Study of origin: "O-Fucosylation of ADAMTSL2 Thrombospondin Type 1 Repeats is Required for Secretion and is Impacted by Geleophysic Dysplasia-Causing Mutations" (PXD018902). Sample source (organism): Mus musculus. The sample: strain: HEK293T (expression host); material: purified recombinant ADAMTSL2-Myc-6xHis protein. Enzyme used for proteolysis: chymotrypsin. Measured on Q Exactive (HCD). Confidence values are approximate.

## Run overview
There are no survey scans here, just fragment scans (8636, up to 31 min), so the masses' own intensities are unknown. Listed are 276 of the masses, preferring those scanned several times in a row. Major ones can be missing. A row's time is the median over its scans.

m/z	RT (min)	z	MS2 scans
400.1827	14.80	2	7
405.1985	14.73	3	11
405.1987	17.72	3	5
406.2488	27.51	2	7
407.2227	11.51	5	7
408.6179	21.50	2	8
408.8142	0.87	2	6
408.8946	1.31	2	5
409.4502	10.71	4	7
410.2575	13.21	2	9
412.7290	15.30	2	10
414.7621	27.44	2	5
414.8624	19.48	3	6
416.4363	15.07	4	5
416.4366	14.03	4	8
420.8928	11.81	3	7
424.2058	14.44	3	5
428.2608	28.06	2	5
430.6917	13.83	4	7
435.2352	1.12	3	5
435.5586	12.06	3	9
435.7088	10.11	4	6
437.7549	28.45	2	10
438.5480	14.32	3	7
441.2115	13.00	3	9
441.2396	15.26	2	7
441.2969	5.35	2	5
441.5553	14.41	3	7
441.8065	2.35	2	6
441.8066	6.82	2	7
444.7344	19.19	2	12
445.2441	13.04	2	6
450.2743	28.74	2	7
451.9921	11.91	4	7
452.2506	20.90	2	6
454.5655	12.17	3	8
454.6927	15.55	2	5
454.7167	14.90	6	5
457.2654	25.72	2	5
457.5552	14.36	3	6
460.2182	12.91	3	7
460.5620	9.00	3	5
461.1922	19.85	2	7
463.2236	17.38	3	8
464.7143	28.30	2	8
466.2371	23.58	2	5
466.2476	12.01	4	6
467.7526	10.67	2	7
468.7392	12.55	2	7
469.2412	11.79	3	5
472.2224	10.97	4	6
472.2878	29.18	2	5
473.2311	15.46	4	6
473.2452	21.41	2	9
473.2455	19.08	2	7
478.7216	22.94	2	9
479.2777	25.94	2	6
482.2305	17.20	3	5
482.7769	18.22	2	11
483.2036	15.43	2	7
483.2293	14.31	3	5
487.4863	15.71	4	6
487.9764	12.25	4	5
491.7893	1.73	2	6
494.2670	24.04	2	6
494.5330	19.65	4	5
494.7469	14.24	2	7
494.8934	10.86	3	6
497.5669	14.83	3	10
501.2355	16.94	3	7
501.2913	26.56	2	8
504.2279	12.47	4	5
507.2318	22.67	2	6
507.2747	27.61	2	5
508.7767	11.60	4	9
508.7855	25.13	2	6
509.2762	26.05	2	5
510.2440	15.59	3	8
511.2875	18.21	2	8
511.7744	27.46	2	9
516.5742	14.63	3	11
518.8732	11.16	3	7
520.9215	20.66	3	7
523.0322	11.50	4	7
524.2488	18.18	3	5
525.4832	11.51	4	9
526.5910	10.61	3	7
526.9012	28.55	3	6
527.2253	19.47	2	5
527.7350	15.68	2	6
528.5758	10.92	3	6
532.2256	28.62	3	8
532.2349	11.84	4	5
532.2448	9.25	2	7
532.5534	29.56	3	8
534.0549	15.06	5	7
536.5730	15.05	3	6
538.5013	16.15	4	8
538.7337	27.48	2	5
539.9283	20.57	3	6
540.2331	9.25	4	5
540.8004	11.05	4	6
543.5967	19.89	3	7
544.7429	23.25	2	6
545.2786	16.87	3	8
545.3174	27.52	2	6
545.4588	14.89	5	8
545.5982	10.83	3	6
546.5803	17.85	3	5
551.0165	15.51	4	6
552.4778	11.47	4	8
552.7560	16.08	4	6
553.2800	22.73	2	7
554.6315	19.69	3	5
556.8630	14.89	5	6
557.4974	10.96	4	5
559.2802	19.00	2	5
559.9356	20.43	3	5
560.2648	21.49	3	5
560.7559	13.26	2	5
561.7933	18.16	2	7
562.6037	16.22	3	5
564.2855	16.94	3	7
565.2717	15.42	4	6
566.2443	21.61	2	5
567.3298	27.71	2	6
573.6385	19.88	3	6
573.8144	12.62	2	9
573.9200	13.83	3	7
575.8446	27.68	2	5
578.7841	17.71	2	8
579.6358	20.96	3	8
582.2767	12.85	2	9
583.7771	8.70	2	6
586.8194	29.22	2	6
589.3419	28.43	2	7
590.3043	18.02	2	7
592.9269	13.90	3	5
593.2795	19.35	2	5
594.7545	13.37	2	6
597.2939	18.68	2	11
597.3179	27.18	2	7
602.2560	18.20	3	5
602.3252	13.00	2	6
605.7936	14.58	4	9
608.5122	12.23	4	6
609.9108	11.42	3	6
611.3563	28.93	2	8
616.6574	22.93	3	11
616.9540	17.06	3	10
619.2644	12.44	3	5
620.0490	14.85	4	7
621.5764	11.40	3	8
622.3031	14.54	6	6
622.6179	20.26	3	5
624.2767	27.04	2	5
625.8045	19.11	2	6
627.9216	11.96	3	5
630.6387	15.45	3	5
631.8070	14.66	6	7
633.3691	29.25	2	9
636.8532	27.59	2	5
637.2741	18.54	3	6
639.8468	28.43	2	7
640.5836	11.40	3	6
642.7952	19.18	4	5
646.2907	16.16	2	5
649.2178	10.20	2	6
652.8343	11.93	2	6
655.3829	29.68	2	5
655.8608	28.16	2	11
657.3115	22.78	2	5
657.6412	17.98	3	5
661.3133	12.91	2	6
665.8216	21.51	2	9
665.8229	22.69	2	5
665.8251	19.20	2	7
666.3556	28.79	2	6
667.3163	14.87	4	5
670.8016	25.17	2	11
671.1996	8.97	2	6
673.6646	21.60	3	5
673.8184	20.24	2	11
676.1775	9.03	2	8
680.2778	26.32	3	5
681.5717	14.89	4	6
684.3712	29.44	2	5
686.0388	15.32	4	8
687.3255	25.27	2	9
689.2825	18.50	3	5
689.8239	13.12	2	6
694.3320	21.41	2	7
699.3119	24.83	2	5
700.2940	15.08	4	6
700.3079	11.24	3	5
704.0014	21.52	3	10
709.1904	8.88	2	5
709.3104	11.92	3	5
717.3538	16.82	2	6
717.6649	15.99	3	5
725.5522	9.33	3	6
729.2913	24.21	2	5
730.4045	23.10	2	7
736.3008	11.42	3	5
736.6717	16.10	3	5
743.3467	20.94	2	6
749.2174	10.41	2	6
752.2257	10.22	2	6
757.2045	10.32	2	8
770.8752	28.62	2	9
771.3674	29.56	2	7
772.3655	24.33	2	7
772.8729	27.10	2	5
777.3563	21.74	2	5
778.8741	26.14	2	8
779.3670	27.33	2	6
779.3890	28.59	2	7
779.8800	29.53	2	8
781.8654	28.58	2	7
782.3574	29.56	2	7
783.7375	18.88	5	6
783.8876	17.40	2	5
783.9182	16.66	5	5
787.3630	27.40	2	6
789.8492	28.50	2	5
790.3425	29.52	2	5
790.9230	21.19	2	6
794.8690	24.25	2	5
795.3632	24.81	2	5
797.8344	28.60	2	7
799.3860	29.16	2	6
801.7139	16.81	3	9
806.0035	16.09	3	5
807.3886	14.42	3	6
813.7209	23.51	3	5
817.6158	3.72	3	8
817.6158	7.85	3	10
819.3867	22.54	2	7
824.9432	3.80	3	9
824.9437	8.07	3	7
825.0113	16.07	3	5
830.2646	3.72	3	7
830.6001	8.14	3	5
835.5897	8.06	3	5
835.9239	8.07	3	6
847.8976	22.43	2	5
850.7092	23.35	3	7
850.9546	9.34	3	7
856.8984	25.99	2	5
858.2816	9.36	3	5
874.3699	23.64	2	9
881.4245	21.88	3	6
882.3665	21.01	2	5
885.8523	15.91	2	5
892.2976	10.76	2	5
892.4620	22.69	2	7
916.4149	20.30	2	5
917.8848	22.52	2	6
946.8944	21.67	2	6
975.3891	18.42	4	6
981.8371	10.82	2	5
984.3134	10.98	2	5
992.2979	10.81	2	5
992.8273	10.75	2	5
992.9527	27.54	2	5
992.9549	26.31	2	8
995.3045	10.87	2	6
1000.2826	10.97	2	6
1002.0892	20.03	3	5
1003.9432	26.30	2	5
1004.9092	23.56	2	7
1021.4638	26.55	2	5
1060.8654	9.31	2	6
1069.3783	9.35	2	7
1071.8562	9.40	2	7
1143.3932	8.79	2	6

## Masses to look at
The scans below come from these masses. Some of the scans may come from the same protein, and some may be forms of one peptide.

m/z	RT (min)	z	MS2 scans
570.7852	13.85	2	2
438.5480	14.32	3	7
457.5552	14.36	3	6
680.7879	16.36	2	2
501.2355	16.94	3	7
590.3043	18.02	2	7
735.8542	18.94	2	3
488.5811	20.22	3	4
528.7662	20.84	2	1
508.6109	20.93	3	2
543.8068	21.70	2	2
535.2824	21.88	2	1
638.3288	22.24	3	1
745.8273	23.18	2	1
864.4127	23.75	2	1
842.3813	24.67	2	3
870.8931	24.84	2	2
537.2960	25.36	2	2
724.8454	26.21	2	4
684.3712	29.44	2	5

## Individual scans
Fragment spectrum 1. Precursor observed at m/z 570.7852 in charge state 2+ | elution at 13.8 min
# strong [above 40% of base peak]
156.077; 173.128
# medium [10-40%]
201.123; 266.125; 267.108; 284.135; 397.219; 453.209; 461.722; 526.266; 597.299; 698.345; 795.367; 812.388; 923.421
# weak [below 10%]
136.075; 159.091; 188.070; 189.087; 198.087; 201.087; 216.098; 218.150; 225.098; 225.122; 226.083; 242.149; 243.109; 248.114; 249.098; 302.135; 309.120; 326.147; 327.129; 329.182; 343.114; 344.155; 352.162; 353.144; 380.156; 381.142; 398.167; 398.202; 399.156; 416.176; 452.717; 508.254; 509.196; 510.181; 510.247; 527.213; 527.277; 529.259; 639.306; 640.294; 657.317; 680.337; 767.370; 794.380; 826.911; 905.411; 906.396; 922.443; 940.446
Best candidate: SLQNTAEIQH
Estimated probability: 99%
Fragment matches:
ion	m/z
y1	156.077
y2	284.135
y3	397.219
y4	526.266
y5	597.299
y6	698.345
y7	812.388
y8	940.446
b2	201.123
b3	329.182
y2-H2O	266.125
y2-NH3	267.108
y4-H2O	508.254
y6-H2O	680.337
y7-H2O	794.380
y7-NH3	795.367
y8-H2O	922.443
y8-NH3	923.421
y8-H2O++	461.722
a2	173.128
NT-H2O internal	198.087
AE internal	201.087
NT internal	216.098
LQ internal	242.149
QN internal	243.109
TAE internal	302.135
QNT-H2O internal	326.147
QNT internal	344.155
NTAE internal	416.176

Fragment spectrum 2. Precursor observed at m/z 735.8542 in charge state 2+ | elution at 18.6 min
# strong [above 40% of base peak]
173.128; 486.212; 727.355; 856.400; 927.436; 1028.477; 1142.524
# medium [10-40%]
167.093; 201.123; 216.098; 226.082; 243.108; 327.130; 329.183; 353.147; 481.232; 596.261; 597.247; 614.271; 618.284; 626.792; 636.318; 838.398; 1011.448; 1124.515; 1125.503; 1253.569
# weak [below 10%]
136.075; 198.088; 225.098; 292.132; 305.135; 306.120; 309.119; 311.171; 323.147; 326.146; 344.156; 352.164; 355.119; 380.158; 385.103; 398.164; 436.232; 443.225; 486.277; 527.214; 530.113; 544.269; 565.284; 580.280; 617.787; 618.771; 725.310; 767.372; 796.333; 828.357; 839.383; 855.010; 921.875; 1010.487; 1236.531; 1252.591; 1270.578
Against scan 1, the neutral mass is about 330.14 Da heavier. Shared peaks include that scan's b2 and b3. Moved by the same mass: scan 1's y1 to 486.212 (y3 here), y2 to 614.271 (y4 here), y3 to 727.355 (y5 here), y4 to 856.400 (y6 here), y5 to 927.436 (y7 here).
Best candidate: SLQNTAEIQH(cam)C(cam)L
Estimated probability: 90%
Fragment matches:
ion	m/z
y2	292.132
y3	486.212
y4	614.271
y5	727.355
y6	856.400
y7	927.436
y8	1028.477
y9	1142.524
y10	1270.578
b2	201.123
b3	329.183
b4	443.225
b5	544.269
y4-H2O	596.261
y4-NH3	597.247
y8-NH3	1011.448
y9-H2O	1124.515
y9-NH3	1125.503
y10-H2O++	626.792
b3-H2O	311.171
a2	173.128
NT-H2O internal	198.088
NT internal	216.098
QN internal	243.108
QH(cam) internal	323.147
QNT-H2O internal	326.146
QNT internal	344.156
H(cam)C(cam) internal	355.119
IQH(cam) internal	436.232

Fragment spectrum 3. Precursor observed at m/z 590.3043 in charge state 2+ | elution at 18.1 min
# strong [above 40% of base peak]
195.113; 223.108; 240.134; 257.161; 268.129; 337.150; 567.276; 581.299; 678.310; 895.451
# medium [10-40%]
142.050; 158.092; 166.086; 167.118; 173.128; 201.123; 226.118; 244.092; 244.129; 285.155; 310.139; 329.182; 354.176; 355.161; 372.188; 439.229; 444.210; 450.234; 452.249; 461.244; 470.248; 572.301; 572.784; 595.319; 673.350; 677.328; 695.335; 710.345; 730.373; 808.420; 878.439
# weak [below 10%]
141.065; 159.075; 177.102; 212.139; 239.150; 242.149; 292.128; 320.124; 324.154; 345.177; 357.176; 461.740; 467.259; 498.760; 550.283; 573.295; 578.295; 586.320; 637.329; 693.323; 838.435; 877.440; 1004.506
Best candidate: (cam)-QVSLQDKTGF
Estimated probability: 65%
Not ruled out: something unlisted 35%
Fragment matches:
ion	m/z
y1	166.086
y2	223.108
y3	324.154
y4	452.249
y5	567.276
y6	695.335
y7	808.420
y8	895.451
b2	285.155
b3	372.188
y6-H2O	677.328
y6-NH3	678.310
y8-H2O	877.440
b2-NH3	268.129
b3-H2O	354.176
b3-NH3	355.161
b4-H2O	467.259
b5-H2O	595.319
b6-H2O	710.345
b7-H2O	838.435
b8-H2O++	470.248
b9-H2O++	498.760
a1	158.092
a2	257.161
precursor-H2O++	581.299
TG-H2O internal	141.065
TG internal	159.075
SL-CO internal	173.128
SL internal	201.123
LQ internal	242.149
QD internal	244.092
DK internal	244.129
SLQ internal	329.182
DKT internal	345.177
LQD internal	357.176
SLQD internal	444.210

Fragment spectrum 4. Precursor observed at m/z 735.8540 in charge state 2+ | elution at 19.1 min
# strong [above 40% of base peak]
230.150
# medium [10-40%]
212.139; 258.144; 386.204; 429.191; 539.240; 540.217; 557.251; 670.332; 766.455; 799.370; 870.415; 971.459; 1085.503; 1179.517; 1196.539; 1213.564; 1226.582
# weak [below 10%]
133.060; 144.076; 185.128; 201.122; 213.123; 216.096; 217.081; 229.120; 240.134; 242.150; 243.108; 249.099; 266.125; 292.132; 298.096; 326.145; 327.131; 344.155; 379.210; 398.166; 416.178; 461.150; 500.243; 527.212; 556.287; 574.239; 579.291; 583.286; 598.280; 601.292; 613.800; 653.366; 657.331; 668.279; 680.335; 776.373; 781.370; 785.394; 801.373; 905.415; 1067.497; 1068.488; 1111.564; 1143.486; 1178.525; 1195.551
Best candidate: (cam)-SLQNTAEIQHC(cam)L
Estimated probability: 55%
Not ruled out: something unlisted 45%
Fragment matches:
ion	m/z
y2	292.132
y3	429.191
y4	557.251
y5	670.332
y6	799.370
y7	870.415
y8	971.459
y9	1085.503
y10	1213.564
b2	258.144
b3	386.204
b4	500.243
b5	601.292
b7	801.373
y4-H2O	539.240
y4-NH3	540.217
y6-H2O	781.370
y9-H2O	1067.497
y10-H2O	1195.551
y10-NH3	1196.539
y10-H2O++	598.280
b2-H2O	240.134
b5-H2O	583.286
a2	230.150
NT internal	216.096
LQ internal	242.150
QN internal	243.108
QH internal	266.125
HC(cam) internal	298.096
QNT-H2O internal	326.145
QNT internal	344.155
IQH internal	379.210
NTAE internal	416.178

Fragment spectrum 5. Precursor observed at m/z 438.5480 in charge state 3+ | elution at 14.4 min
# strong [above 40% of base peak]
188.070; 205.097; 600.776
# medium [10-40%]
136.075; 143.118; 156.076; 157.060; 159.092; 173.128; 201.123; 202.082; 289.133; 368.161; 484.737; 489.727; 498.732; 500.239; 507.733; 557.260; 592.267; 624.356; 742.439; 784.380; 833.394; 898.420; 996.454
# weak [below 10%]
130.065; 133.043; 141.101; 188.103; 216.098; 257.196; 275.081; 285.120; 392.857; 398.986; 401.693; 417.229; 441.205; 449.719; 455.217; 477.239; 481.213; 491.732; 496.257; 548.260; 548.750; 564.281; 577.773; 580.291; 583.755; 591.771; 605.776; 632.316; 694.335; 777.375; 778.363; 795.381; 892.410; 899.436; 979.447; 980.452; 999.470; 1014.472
Best candidate: LSNTNC(cam)KKYW
Estimated probability: 99%
Fragment matches:
ion	m/z
y1	205.097
y2	368.161
y3	496.257
y4	624.356
y5	784.380
y6	898.420
y6++	449.719
y7	999.470
y7++	500.239
y8++	557.260
y9++	600.776
b2	201.123
y6-NH3++	441.205
y8-H2O++	548.260
y8-NH3++	548.750
y9-H2O++	591.771
y9-NH3++	592.267
a2	173.128
NT-CO internal	188.103
SN internal	202.082
NT internal	216.098
KK internal	257.196
NC(cam) internal	275.081
C(cam)K internal	289.133
C(cam)KK internal	417.229
C(cam)KKY internal	580.291
Imm-C(cam)	133.043
Imm-Y	136.075
Imm-W	159.092

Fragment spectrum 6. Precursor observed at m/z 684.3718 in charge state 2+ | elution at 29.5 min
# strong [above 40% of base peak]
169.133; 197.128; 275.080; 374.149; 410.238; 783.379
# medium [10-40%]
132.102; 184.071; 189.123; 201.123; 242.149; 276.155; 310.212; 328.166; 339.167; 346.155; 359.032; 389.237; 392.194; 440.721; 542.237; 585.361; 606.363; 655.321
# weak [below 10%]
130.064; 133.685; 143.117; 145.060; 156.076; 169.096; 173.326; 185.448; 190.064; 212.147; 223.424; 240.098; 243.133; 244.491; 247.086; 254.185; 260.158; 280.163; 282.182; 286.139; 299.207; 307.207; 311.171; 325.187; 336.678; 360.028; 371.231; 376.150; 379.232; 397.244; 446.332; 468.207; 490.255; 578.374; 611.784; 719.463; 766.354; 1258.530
Best candidate: (cam)-C(cam)GVPAIQPVLSGL
Estimated probability: 70%
Not ruled out: something unlisted 30%
Fragment matches:
ion	m/z
y1	132.102
y2	189.123
y3	276.155
y4	389.237
y6	585.361
b2	275.080
b3	374.149
b5	542.237
b6	655.321
b7	783.379
y4-H2O	371.231
b7-NH3	766.354
a1	190.064
a2	247.086
a3	346.155
SG internal	145.060
PA internal	169.096
VP-CO internal	169.133
VP internal	197.128
LS internal	201.123
IQ internal	242.149
PAI internal	282.182
PVL internal	310.212
QPV internal	325.187
PVLS internal	397.244
PAIQ internal	410.238
PAIQPV internal	606.363

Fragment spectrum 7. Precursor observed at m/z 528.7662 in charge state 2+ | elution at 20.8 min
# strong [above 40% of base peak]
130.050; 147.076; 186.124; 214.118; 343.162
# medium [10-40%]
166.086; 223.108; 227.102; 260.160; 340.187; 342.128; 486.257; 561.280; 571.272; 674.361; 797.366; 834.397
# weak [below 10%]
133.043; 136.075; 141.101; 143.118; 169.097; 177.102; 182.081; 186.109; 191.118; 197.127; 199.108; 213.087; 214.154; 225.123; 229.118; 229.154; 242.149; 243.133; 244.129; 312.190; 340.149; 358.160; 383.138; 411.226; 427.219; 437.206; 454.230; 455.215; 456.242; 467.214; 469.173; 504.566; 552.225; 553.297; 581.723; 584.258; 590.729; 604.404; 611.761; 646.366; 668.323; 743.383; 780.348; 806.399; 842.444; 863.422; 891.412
Best candidate: NVEIDPEIQ
Estimated probability: 99%
Fragment matches:
ion	m/z
y1	147.076
y2	260.160
y4	486.257
b2	214.118
b3	343.162
b4	456.242
b5	571.272
b6	668.323
b7	797.366
y1-NH3	130.050
y2-H2O	242.149
y2-NH3	243.133
y5-NH3	584.258
b7-NH3	780.348
a2	186.124
PE-CO internal	199.108
DP internal	213.087
PE internal	227.102
VE internal	229.118
EID-H2O internal	340.149
PEI internal	340.187
DPE internal	342.128
EID internal	358.160
EIDP internal	455.215

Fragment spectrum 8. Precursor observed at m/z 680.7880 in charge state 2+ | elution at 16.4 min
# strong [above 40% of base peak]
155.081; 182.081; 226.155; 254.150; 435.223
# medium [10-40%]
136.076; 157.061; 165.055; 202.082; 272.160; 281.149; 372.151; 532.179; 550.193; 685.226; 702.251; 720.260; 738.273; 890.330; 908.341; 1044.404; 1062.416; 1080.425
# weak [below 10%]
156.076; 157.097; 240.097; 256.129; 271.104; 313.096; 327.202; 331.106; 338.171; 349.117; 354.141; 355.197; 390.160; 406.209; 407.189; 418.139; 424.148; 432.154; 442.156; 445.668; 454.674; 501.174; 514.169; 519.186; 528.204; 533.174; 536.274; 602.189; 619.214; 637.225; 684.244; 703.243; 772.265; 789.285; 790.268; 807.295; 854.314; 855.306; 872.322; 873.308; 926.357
Best candidate: (cam)-GSSTC(cam)STSTPGVY
Estimated probability: 70%
Not ruled out: something unlisted 30%
Fragment matches:
ion	m/z
y1	182.081
y2	281.149
y3	338.171
y4	435.223
y5	536.274
b2	202.082
b4	390.160
b5	550.193
b6	637.225
b7	738.273
b9	926.357
b11	1080.425
b3-H2O	271.104
b4-H2O	372.151
b5-H2O	532.179
b6-H2O	619.214
b7-H2O	720.260
b8-H2O	807.295
b9-H2O	908.341
b11-H2O	1062.416
PG internal	155.081
GV internal	157.097
PGV internal	254.150
TPG internal	256.129
STC(cam)-H2O internal	331.106
STC(cam) internal	349.117
TPGV internal	355.197
Imm-Y	136.076

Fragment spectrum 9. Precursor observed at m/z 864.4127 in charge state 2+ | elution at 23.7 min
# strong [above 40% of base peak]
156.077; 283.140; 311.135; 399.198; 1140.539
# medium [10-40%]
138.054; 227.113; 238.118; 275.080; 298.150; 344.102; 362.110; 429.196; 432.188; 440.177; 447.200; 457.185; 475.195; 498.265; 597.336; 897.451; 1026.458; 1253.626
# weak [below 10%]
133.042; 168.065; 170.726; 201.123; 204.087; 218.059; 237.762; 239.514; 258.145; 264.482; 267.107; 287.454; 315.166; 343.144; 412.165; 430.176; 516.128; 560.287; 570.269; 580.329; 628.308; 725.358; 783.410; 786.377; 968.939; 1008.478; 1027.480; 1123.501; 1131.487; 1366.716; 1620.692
Best candidate: C(cam)GGSLINENWVVTAAH
Estimated probability: 99%
Fragment matches:
ion	m/z
y1	156.077
y2	227.113
y3	298.150
y4	399.198
y5	498.265
y6	597.336
y7	783.410
y8	897.451
y10	1140.539
y11	1253.626
y12	1366.716
b2	218.059
b3	275.080
b4	362.110
b5	475.195
b10	1131.487
y9-H2O	1008.478
b4-H2O	344.102
b5-H2O	457.185
b6-H2O	570.269
a1	133.042
a5	447.200
SL internal	201.123
GSL internal	258.145
GGSL internal	315.166

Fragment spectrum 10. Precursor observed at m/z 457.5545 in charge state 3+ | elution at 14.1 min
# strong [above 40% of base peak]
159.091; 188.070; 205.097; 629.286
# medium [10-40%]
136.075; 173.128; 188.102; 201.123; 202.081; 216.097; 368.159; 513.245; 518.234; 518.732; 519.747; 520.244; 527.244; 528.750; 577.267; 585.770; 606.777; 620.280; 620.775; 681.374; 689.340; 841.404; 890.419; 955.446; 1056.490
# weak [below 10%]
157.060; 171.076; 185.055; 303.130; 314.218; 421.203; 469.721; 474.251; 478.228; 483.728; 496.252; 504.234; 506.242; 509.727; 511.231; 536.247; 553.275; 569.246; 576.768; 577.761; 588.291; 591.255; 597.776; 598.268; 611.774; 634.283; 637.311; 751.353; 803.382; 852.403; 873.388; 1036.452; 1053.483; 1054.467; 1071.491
Relative to scan 5, the neutral mass is about 57.02 Da heavier. The peaks in common include that scan's b2, y1 and y2. Shifted by that mass, divided by the ion's charge: scan 5's y3 to 553.275, y4 to 681.374, y5 to 841.404, y6 to 955.446, y6++ to 478.228.
Best candidate: LSNTNC(cam)KK(cam)YW
Estimated probability: 60%
Not ruled out: LSNTNC(cam)K(cam)KYW 10%; something unlisted 30%
Fragment matches under the best match:
ion	m/z
y1	205.097
y2	368.159
y3	553.275
y4	681.374
y5	841.404
y5++	421.203
y6	955.446
y6++	478.228
y7	1056.490
y7++	528.750
y8++	585.770
y9++	629.286
b2	201.123
y3-NH3	536.247
y7-H2O++	519.747
y8-H2O++	576.768
y9-H2O++	620.280
y9-NH3++	620.775
a2	173.128
NT-CO internal	188.102
SN internal	202.081
NT internal	216.097
SNT internal	303.130
KK(cam) internal	314.218
C(cam)KK(cam) internal	474.251
NC(cam)KK(cam) internal	588.291
C(cam)KK(cam)Y internal	637.311
Imm-Y	136.075
Imm-W	159.091
y7-H2O++ M+1	520.244

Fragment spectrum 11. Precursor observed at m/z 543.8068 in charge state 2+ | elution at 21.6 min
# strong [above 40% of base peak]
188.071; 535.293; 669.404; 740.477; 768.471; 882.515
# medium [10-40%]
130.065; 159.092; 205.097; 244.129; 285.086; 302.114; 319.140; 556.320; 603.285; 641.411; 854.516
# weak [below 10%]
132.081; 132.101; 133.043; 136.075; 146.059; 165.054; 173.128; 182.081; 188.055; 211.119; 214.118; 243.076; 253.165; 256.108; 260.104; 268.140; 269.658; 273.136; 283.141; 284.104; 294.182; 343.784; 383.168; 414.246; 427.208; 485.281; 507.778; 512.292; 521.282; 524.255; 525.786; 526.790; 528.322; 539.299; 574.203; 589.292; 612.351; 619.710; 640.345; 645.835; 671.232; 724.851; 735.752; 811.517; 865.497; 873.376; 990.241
Best candidate: (cam)-ARVTALVNW
Estimated probability: 60%
Not ruled out: something unlisted 40%
Fragment matches:
ion	m/z
y1	205.097
y2	319.140
b4	485.281
b5	556.320
b6	669.404
b7	768.471
b8	882.515
y2-NH3	302.114
b2-NH3	268.140
b5-NH3	539.299
b5-H2O++	269.658
b8-NH3	865.497
a5	528.322
a6	641.411
a7	740.477
a8	854.516
precursor-NH3++	535.293
VN internal	214.118
Imm-W	159.092

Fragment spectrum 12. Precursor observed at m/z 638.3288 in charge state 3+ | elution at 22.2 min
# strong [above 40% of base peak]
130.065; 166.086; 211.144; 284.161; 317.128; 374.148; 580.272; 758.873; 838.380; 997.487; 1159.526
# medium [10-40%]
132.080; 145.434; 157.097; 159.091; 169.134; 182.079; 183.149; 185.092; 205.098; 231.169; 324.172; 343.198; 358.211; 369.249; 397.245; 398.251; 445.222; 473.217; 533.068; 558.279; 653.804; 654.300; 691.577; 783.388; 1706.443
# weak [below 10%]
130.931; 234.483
Best candidate: SPVLPLFPSHPPGGPHGGY
Estimated probability: 90%
Fragment matches:
ion	m/z
y1	182.079
y9	838.380
y12	1159.526
y12++	580.272
y13++	653.804
y15++	758.873
b2	185.092
b3	284.161
b4	397.245
a2	157.097
a4	369.249
PLF internal	358.211

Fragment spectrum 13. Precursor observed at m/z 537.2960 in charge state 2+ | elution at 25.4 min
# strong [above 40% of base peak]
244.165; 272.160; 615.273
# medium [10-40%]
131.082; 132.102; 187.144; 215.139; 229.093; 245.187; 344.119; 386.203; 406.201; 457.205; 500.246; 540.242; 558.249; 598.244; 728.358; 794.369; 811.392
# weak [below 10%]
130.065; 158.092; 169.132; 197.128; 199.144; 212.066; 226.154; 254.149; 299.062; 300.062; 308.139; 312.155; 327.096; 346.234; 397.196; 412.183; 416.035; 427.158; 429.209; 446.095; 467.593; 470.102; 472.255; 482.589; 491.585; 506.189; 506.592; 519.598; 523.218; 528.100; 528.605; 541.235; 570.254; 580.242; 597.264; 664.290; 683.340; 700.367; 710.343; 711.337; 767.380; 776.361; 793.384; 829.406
Best candidate: (cam)-TINNDITLL
Estimated probability: 70%
Not ruled out: something unlisted 30%
Fragment matches:
ion	m/z
y1	132.102
y2	245.187
y3	346.234
b2	272.160
b3	386.203
b4	500.246
b5	615.273
b6	728.358
b7	829.406
b2-H2O	254.149
b5-H2O	597.264
b5-NH3	598.244
b6-H2O	710.343
b6-NH3	711.337
b7-H2O	811.392
a1	131.082
a2	244.165
a4	472.255
a6	700.367
IT-CO internal	187.144
IT-H2O internal	197.128
IT internal	215.139
NN internal	229.093
NND internal	344.119
INND internal	457.205

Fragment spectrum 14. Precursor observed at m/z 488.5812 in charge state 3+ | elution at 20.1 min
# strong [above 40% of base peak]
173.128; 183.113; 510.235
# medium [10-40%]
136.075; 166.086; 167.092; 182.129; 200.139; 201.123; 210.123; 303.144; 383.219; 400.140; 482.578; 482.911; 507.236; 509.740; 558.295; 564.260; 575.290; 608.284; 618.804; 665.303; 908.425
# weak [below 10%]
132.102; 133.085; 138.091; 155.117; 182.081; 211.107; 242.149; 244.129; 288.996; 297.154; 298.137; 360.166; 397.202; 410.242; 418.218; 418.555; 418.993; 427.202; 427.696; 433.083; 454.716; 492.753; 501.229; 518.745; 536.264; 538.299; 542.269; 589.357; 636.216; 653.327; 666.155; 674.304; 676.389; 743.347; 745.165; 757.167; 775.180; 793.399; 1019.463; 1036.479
Best candidate: QVSLQDKTGFH(cam)F
Estimated probability: 60%
Not ruled out: QVSLQDK(cam)TGFHF 10%; something unlisted 30%
Fragment matches under the best match:
ion	m/z
y1	166.086
y2	360.166
y3	507.236
y4	564.260
y5	665.303
y6	793.399
y6++	397.202
y7	908.425
y7++	454.716
y8	1036.479
y8++	518.745
y9++	575.290
y10++	618.804
y8-NH3	1019.463
y8-H2O++	509.740
y8-NH3++	510.235
b2-H2O	210.123
b2-NH3	211.107
b3-H2O	297.154
b3-NH3	298.137
b4-H2O	410.242
b5-H2O	538.299
b6-H2O	653.327
a2	200.139
precursor-H2O+++	482.578
SL-CO internal	173.128
SL-H2O internal	183.113
SL internal	201.123
LQ internal	242.149
DK internal	244.129

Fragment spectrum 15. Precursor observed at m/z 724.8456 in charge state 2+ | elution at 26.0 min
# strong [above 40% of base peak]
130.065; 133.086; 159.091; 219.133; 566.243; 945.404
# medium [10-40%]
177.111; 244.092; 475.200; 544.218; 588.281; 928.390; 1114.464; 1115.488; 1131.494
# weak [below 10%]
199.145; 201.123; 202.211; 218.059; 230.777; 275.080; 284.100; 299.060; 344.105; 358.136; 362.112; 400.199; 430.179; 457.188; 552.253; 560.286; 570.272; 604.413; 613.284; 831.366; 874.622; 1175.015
Against scan 9, this peptide measures about 279.13 Da lighter. The peaks in common include scan 9's b2, b3, b4, b5 and b10. Moved by the same mass: that scan's y5 to 219.133 (y2 here).
Best candidate: C(cam)GGSLINENWVVT
Estimated probability: 99%
Fragment matches:
ion	m/z
y2	219.133
b2	218.059
b3	275.080
b4	362.112
b5	475.200
b6	588.281
b8	831.366
b9	945.404
b10	1131.494
y2-H2O	201.123
b4-H2O	344.105
b5-H2O	457.188
b6-H2O	570.272
b9-NH3	928.390
b10-NH3	1114.464
a6	560.286
VV internal	199.145
NE internal	244.092
NEN internal	358.136
NWV internal	400.199
NENW internal	544.218
Imm-W	159.091

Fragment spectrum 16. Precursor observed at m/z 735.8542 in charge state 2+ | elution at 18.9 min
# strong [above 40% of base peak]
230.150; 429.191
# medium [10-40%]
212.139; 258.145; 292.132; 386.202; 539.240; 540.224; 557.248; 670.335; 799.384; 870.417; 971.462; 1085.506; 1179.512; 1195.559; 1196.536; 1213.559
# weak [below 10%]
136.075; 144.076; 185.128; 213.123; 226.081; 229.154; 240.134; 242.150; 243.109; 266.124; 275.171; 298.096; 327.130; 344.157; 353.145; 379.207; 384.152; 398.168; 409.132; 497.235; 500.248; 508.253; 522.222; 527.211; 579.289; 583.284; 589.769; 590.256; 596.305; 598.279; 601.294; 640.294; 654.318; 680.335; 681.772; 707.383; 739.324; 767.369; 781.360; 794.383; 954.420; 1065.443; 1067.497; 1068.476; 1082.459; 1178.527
Best candidate: (cam)-SLQNTAEIQHC(cam)L
Estimated probability: 70%
Not ruled out: something unlisted 30%
Fragment matches:
ion	m/z
y2	292.132
y3	429.191
y4	557.248
y5	670.335
y6	799.384
y7	870.417
y8	971.462
y9	1085.506
y10	1213.559
b2	258.145
b3	386.202
b4	500.248
b5	601.294
y4-H2O	539.240
y4-NH3	540.224
y6-H2O	781.360
y9-H2O	1067.497
y9-NH3	1068.476
y10-H2O	1195.559
y10-NH3	1196.536
y10-H2O++	598.279
b2-H2O	240.134
b5-H2O	583.284
b6-H2O	654.318
a2	230.150
LQ internal	242.150
QN internal	243.109
QH internal	266.124
HC(cam) internal	298.096
QNT internal	344.157
IQH internal	379.207
EIQH internal	508.253

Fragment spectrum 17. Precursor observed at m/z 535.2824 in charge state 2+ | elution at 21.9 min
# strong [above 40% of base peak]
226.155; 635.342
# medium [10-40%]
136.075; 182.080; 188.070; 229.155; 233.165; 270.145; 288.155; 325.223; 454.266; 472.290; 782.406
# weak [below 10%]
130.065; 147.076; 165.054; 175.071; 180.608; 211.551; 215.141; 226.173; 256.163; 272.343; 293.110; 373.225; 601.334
Best candidate: SSLFPKVEY
Estimated probability: 99%
Fragment matches:
ion	m/z
y1	182.080
y5	635.342
y6	782.406
b2	175.071
b3	288.155
y2-H2O	293.110
b3-H2O	270.145
a2	147.076
PK internal	226.155
PKV internal	325.223
FPK internal	373.225
PKVE internal	454.266
FPKV internal	472.290
Imm-Y	136.075

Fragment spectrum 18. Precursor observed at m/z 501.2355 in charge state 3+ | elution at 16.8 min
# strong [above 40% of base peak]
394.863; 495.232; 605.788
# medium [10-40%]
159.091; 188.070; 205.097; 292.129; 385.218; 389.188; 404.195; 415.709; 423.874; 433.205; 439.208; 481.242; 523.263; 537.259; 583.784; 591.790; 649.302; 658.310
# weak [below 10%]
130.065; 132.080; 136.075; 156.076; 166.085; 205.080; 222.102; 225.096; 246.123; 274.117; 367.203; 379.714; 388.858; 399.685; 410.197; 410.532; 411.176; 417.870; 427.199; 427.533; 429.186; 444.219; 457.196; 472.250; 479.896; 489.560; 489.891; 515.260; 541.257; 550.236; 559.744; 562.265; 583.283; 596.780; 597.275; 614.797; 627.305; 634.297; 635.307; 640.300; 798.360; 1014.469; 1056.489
Best candidate: RLDSSRDGWHSW
Estimated probability: 99%
Fragment matches:
ion	m/z
y1	205.097
y2	292.129
y3	429.186
b3	385.218
b4	472.250
b7++	415.709
b8++	444.219
b9++	537.259
b10++	605.788
b11++	649.302
y2-H2O	274.117
y3-H2O	411.176
y9-H2O++	550.236
b9-NH3	1056.489
b10-H2O++	596.780
b10-NH3++	597.275
b11-H2O++	640.300
precursor-H2O+++	495.232
HS internal	225.096
Imm-W	159.091

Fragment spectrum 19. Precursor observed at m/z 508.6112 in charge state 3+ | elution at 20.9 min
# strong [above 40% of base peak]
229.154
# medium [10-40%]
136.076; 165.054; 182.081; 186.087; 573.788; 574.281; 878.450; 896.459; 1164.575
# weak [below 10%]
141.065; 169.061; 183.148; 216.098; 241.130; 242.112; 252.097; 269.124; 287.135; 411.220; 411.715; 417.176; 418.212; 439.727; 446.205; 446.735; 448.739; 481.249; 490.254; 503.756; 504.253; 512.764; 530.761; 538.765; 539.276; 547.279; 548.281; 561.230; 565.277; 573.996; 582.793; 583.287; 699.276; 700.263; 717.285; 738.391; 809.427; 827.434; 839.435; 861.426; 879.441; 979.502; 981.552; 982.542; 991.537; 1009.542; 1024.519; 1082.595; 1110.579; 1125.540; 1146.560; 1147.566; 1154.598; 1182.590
Best candidate: ANTPDRLQQASLPL
Estimated probability: 99%
Fragment matches:
ion	m/z
y2	229.154
b2	186.087
b3	287.135
b8	896.459
b9	1024.519
b9++	512.764
b10++	548.281
b11	1182.590
b2-NH3	169.061
b3-H2O	269.124
b8-H2O	878.450
b8-NH3	879.441
b8-H2O++	439.727
b9-H2O++	503.756
b9-NH3++	504.253
b10-H2O++	539.276
b11-H2O	1164.575
b11-H2O++	582.793
b11-NH3++	583.287
a11	1154.598
NT internal	216.098
PDRLQQ internal	738.391

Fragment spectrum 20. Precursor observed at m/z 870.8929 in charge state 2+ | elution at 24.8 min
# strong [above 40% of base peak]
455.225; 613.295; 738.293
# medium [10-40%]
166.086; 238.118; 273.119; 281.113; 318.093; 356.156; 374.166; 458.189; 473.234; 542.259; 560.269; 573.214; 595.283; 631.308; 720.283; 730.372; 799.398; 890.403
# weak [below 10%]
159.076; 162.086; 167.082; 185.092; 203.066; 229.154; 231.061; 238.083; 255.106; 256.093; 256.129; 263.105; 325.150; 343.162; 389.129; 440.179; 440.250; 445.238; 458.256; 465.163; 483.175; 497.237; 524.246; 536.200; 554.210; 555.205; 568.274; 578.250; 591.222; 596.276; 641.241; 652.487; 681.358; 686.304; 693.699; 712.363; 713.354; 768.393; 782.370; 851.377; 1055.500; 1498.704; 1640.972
Best candidate: (cam)-SQTVSAVC(cam)LPSASDDF
Estimated probability: 75%
Not ruled out: something unlisted 25%
Fragment matches:
ion	m/z
y1	166.086
y2	281.113
y4	483.175
y5	554.210
y6	641.241
y7	738.293
y8	851.377
b2	273.119
b3	374.166
b4	473.234
b5	560.269
b6	631.308
b7	730.372
b8	890.403
y2-H2O	263.105
y4-H2O	465.163
y5-H2O	536.200
y7-H2O	720.283
b2-H2O	255.106
b2-NH3	256.093
b3-H2O	356.156
b4-H2O	455.225
b5-H2O	542.259
b6-H2O	613.295
b7-H2O	712.363
a4	445.238
SA internal	159.076
PS-H2O internal	167.082
PS internal	185.092
SD internal	203.066
DD internal	231.061
PSA-H2O internal	238.118
PSA internal	256.129
SDD internal	318.093
PSAS internal	343.162
ASDD internal	389.129
PSASD internal	458.189
PSASDD internal	573.214

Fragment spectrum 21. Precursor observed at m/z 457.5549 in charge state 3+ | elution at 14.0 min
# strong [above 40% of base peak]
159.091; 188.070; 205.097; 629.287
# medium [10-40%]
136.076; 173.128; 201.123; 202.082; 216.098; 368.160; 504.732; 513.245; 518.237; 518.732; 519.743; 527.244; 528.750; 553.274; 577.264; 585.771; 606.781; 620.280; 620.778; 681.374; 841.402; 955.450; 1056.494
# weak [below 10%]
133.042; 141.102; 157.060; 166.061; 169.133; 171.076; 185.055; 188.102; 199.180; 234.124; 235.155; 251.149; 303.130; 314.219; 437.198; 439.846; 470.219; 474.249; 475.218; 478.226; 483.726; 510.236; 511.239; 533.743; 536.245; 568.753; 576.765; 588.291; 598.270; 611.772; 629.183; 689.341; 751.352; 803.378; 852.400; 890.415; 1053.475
Against scan 5, the neutral mass is about 57.02 Da heavier. The peaks in common include that scan's b2, y1 and y2. Shifted by that mass, divided by the ion's charge: scan 5's y3 to 553.274, y4 to 681.374, y5 to 841.402, y6 to 955.450, y6++ to 478.226.
Best candidate: LSNTNC(cam)KK(cam)YW
Estimated probability: 70%
Not ruled out: something unlisted 30%
Fragment matches:
ion	m/z
y1	205.097
y2	368.160
y3	553.274
y4	681.374
y5	841.402
y6	955.450
y6++	478.226
y7	1056.494
y7++	528.750
y8++	585.771
y9++	629.287
b2	201.123
y3-NH3	536.245
y7-H2O++	519.743
y8-H2O++	576.765
y8-NH3++	577.264
y9-H2O++	620.280
y9-NH3++	620.778
a2	173.128
NT-CO internal	188.102
SN internal	202.082
NT internal	216.098
SNT internal	303.130
KK(cam) internal	314.219
C(cam)KK(cam) internal	474.249
NC(cam)KK(cam) internal	588.291
Imm-C(cam)	133.042
Imm-Y	136.076
Imm-W	159.091

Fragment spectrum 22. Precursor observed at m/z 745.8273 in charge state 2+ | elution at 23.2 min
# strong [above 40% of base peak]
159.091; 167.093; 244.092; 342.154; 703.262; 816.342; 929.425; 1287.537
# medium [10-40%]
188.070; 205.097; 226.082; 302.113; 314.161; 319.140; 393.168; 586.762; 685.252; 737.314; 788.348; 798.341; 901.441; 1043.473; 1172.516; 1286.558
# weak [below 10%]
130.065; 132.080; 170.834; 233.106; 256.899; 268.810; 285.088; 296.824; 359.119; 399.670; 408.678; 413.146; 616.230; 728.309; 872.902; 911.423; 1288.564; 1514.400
Best candidate: H(cam)FC(cam)GGSLINENW
Estimated probability: 40%
Not ruled out: (cam)-HFC(cam)GGSLINENW 30%; something unlisted 30%
Fragment matches under the best match:
ion	m/z
y1	205.097
y2	319.140
b2	342.154
b5	616.230
b6	703.262
b7	816.342
b7++	408.678
b8	929.425
b9	1043.473
b10	1172.516
b10++	586.762
b11	1286.558
y2-NH3	302.113
b6-H2O	685.252
b7-H2O	798.341
b7-H2O++	399.670
b8-H2O	911.423
a1	167.093
a2	314.161
a7	788.348
a8	901.441
precursor-NH3++	737.314
NE-H2O internal	226.082
NE internal	244.092
Imm-W	159.091

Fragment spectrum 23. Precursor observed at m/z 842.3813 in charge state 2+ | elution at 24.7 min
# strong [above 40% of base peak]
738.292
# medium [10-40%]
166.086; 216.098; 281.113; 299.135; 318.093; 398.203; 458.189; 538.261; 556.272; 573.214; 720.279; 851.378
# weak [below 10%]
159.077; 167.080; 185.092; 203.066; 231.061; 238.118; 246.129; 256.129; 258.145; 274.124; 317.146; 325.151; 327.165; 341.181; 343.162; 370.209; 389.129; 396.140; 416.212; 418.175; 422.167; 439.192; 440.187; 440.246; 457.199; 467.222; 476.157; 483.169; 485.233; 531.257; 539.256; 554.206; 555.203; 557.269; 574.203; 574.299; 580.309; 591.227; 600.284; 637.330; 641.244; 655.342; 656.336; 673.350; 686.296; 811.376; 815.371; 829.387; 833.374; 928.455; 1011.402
Best candidate: SQTVSAVC(cam)LPSASDDF
Estimated probability: 99%
Fragment matches:
ion	m/z
y1	166.086
y2	281.113
y3	396.140
y4	483.169
y5	554.206
y6	641.244
y7	738.292
y8	851.378
y9	1011.402
b2	216.098
b3	317.146
b4	416.212
b7	673.350
b8	833.374
y7-H2O	720.279
b3-H2O	299.135
b4-H2O	398.203
b5-H2O	485.233
b6-H2O	556.272
b7-H2O	655.342
b8-H2O	815.371
b9-H2O	928.455
SA internal	159.077
PS-H2O internal	167.080
PS internal	185.092
SD internal	203.066
DD internal	231.061
PSA-H2O internal	238.118
PSA internal	256.129
VSA internal	258.145
SDD internal	318.093
PSAS internal	343.162
ASDD internal	389.129
SAVC(cam) internal	418.175
PSASD internal	458.189
PSASDD internal	573.214

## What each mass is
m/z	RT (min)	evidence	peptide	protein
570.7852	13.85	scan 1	SLQNTAEIQH	-
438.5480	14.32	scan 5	LSNTNC(cam)KKYW	Chymotrypsinogen A (P00766) of Bos taurus, a contaminant
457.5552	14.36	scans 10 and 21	LSNTNC(cam)KK(cam)YW (uncertain)	Chymotrypsinogen A (P00766) of Bos taurus, a contaminant, if the peptide is right
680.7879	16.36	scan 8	(cam)-GSSTC(cam)STSTPGVY (uncertain)	Chymotrypsinogen A (P00766) of Bos taurus, a contaminant, if the peptide is right
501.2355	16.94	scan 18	RLDSSRDGWHSW	Hpx
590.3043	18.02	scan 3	(cam)-QVSLQDKTGF (uncertain)	Chymotrypsinogen A (P00766) of Bos taurus, a contaminant, if the peptide is right
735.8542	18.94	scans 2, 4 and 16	SLQNTAEIQH(cam)C(cam)L	-
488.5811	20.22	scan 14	QVSLQDKTGFH(cam)F (uncertain)	Chymotrypsinogen A (P00766) of Bos taurus, a contaminant, if the peptide is right
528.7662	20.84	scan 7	NVEIDPEIQ	-
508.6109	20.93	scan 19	ANTPDRLQQASLPL	Chymotrypsinogen A (P00766) of Bos taurus, a contaminant
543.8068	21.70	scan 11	(cam)-ARVTALVNW (uncertain)	Chymotrypsinogen A (P00766) of Bos taurus, a contaminant, if the peptide is right
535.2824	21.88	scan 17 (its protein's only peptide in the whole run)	SSLFPKVEY	Dpp9 (rests on one peptide)
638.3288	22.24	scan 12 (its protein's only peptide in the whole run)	SPVLPLFPSHPPGGPHGGY	Hnrnpl (rests on one peptide)
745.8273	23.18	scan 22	H(cam)FC(cam)GGSLINENW (only a guess)	Chymotrypsinogen A (P00766) of Bos taurus, a contaminant, if the peptide is right
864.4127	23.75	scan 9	C(cam)GGSLINENWVVTAAH	Chymotrypsinogen A (P00766) of Bos taurus, a contaminant
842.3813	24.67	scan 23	SQTVSAVC(cam)LPSASDDF	Chymotrypsinogen A (P00766) of Bos taurus, a contaminant
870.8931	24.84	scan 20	(cam)-SQTVSAVC(cam)LPSASDDF (uncertain)	Chymotrypsinogen A (P00766) of Bos taurus, a contaminant, if the peptide is right
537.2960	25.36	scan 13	(cam)-TINNDITLL (uncertain)	Chymotrypsinogen A (P00766) of Bos taurus, a contaminant, if the peptide is right
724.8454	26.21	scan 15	C(cam)GGSLINENWVVT	Chymotrypsinogen A (P00766) of Bos taurus, a contaminant
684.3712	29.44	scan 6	(cam)-C(cam)GVPAIQPVLSGL (uncertain)	Chymotrypsinogen A (P00766) of Bos taurus, a contaminant, if the peptide is right

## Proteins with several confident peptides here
- Scans 5, 9, 15, 19 and 23: 5 peptides of Chymotrypsinogen A (P00766, Bos taurus), a common contaminant. These scans cover residues 42-57, 115-130 and 149-172 of its 245 residues. Scans 3, 6, 8, 10, 11, 13, 14, 20, 21 and 22 may belong here too.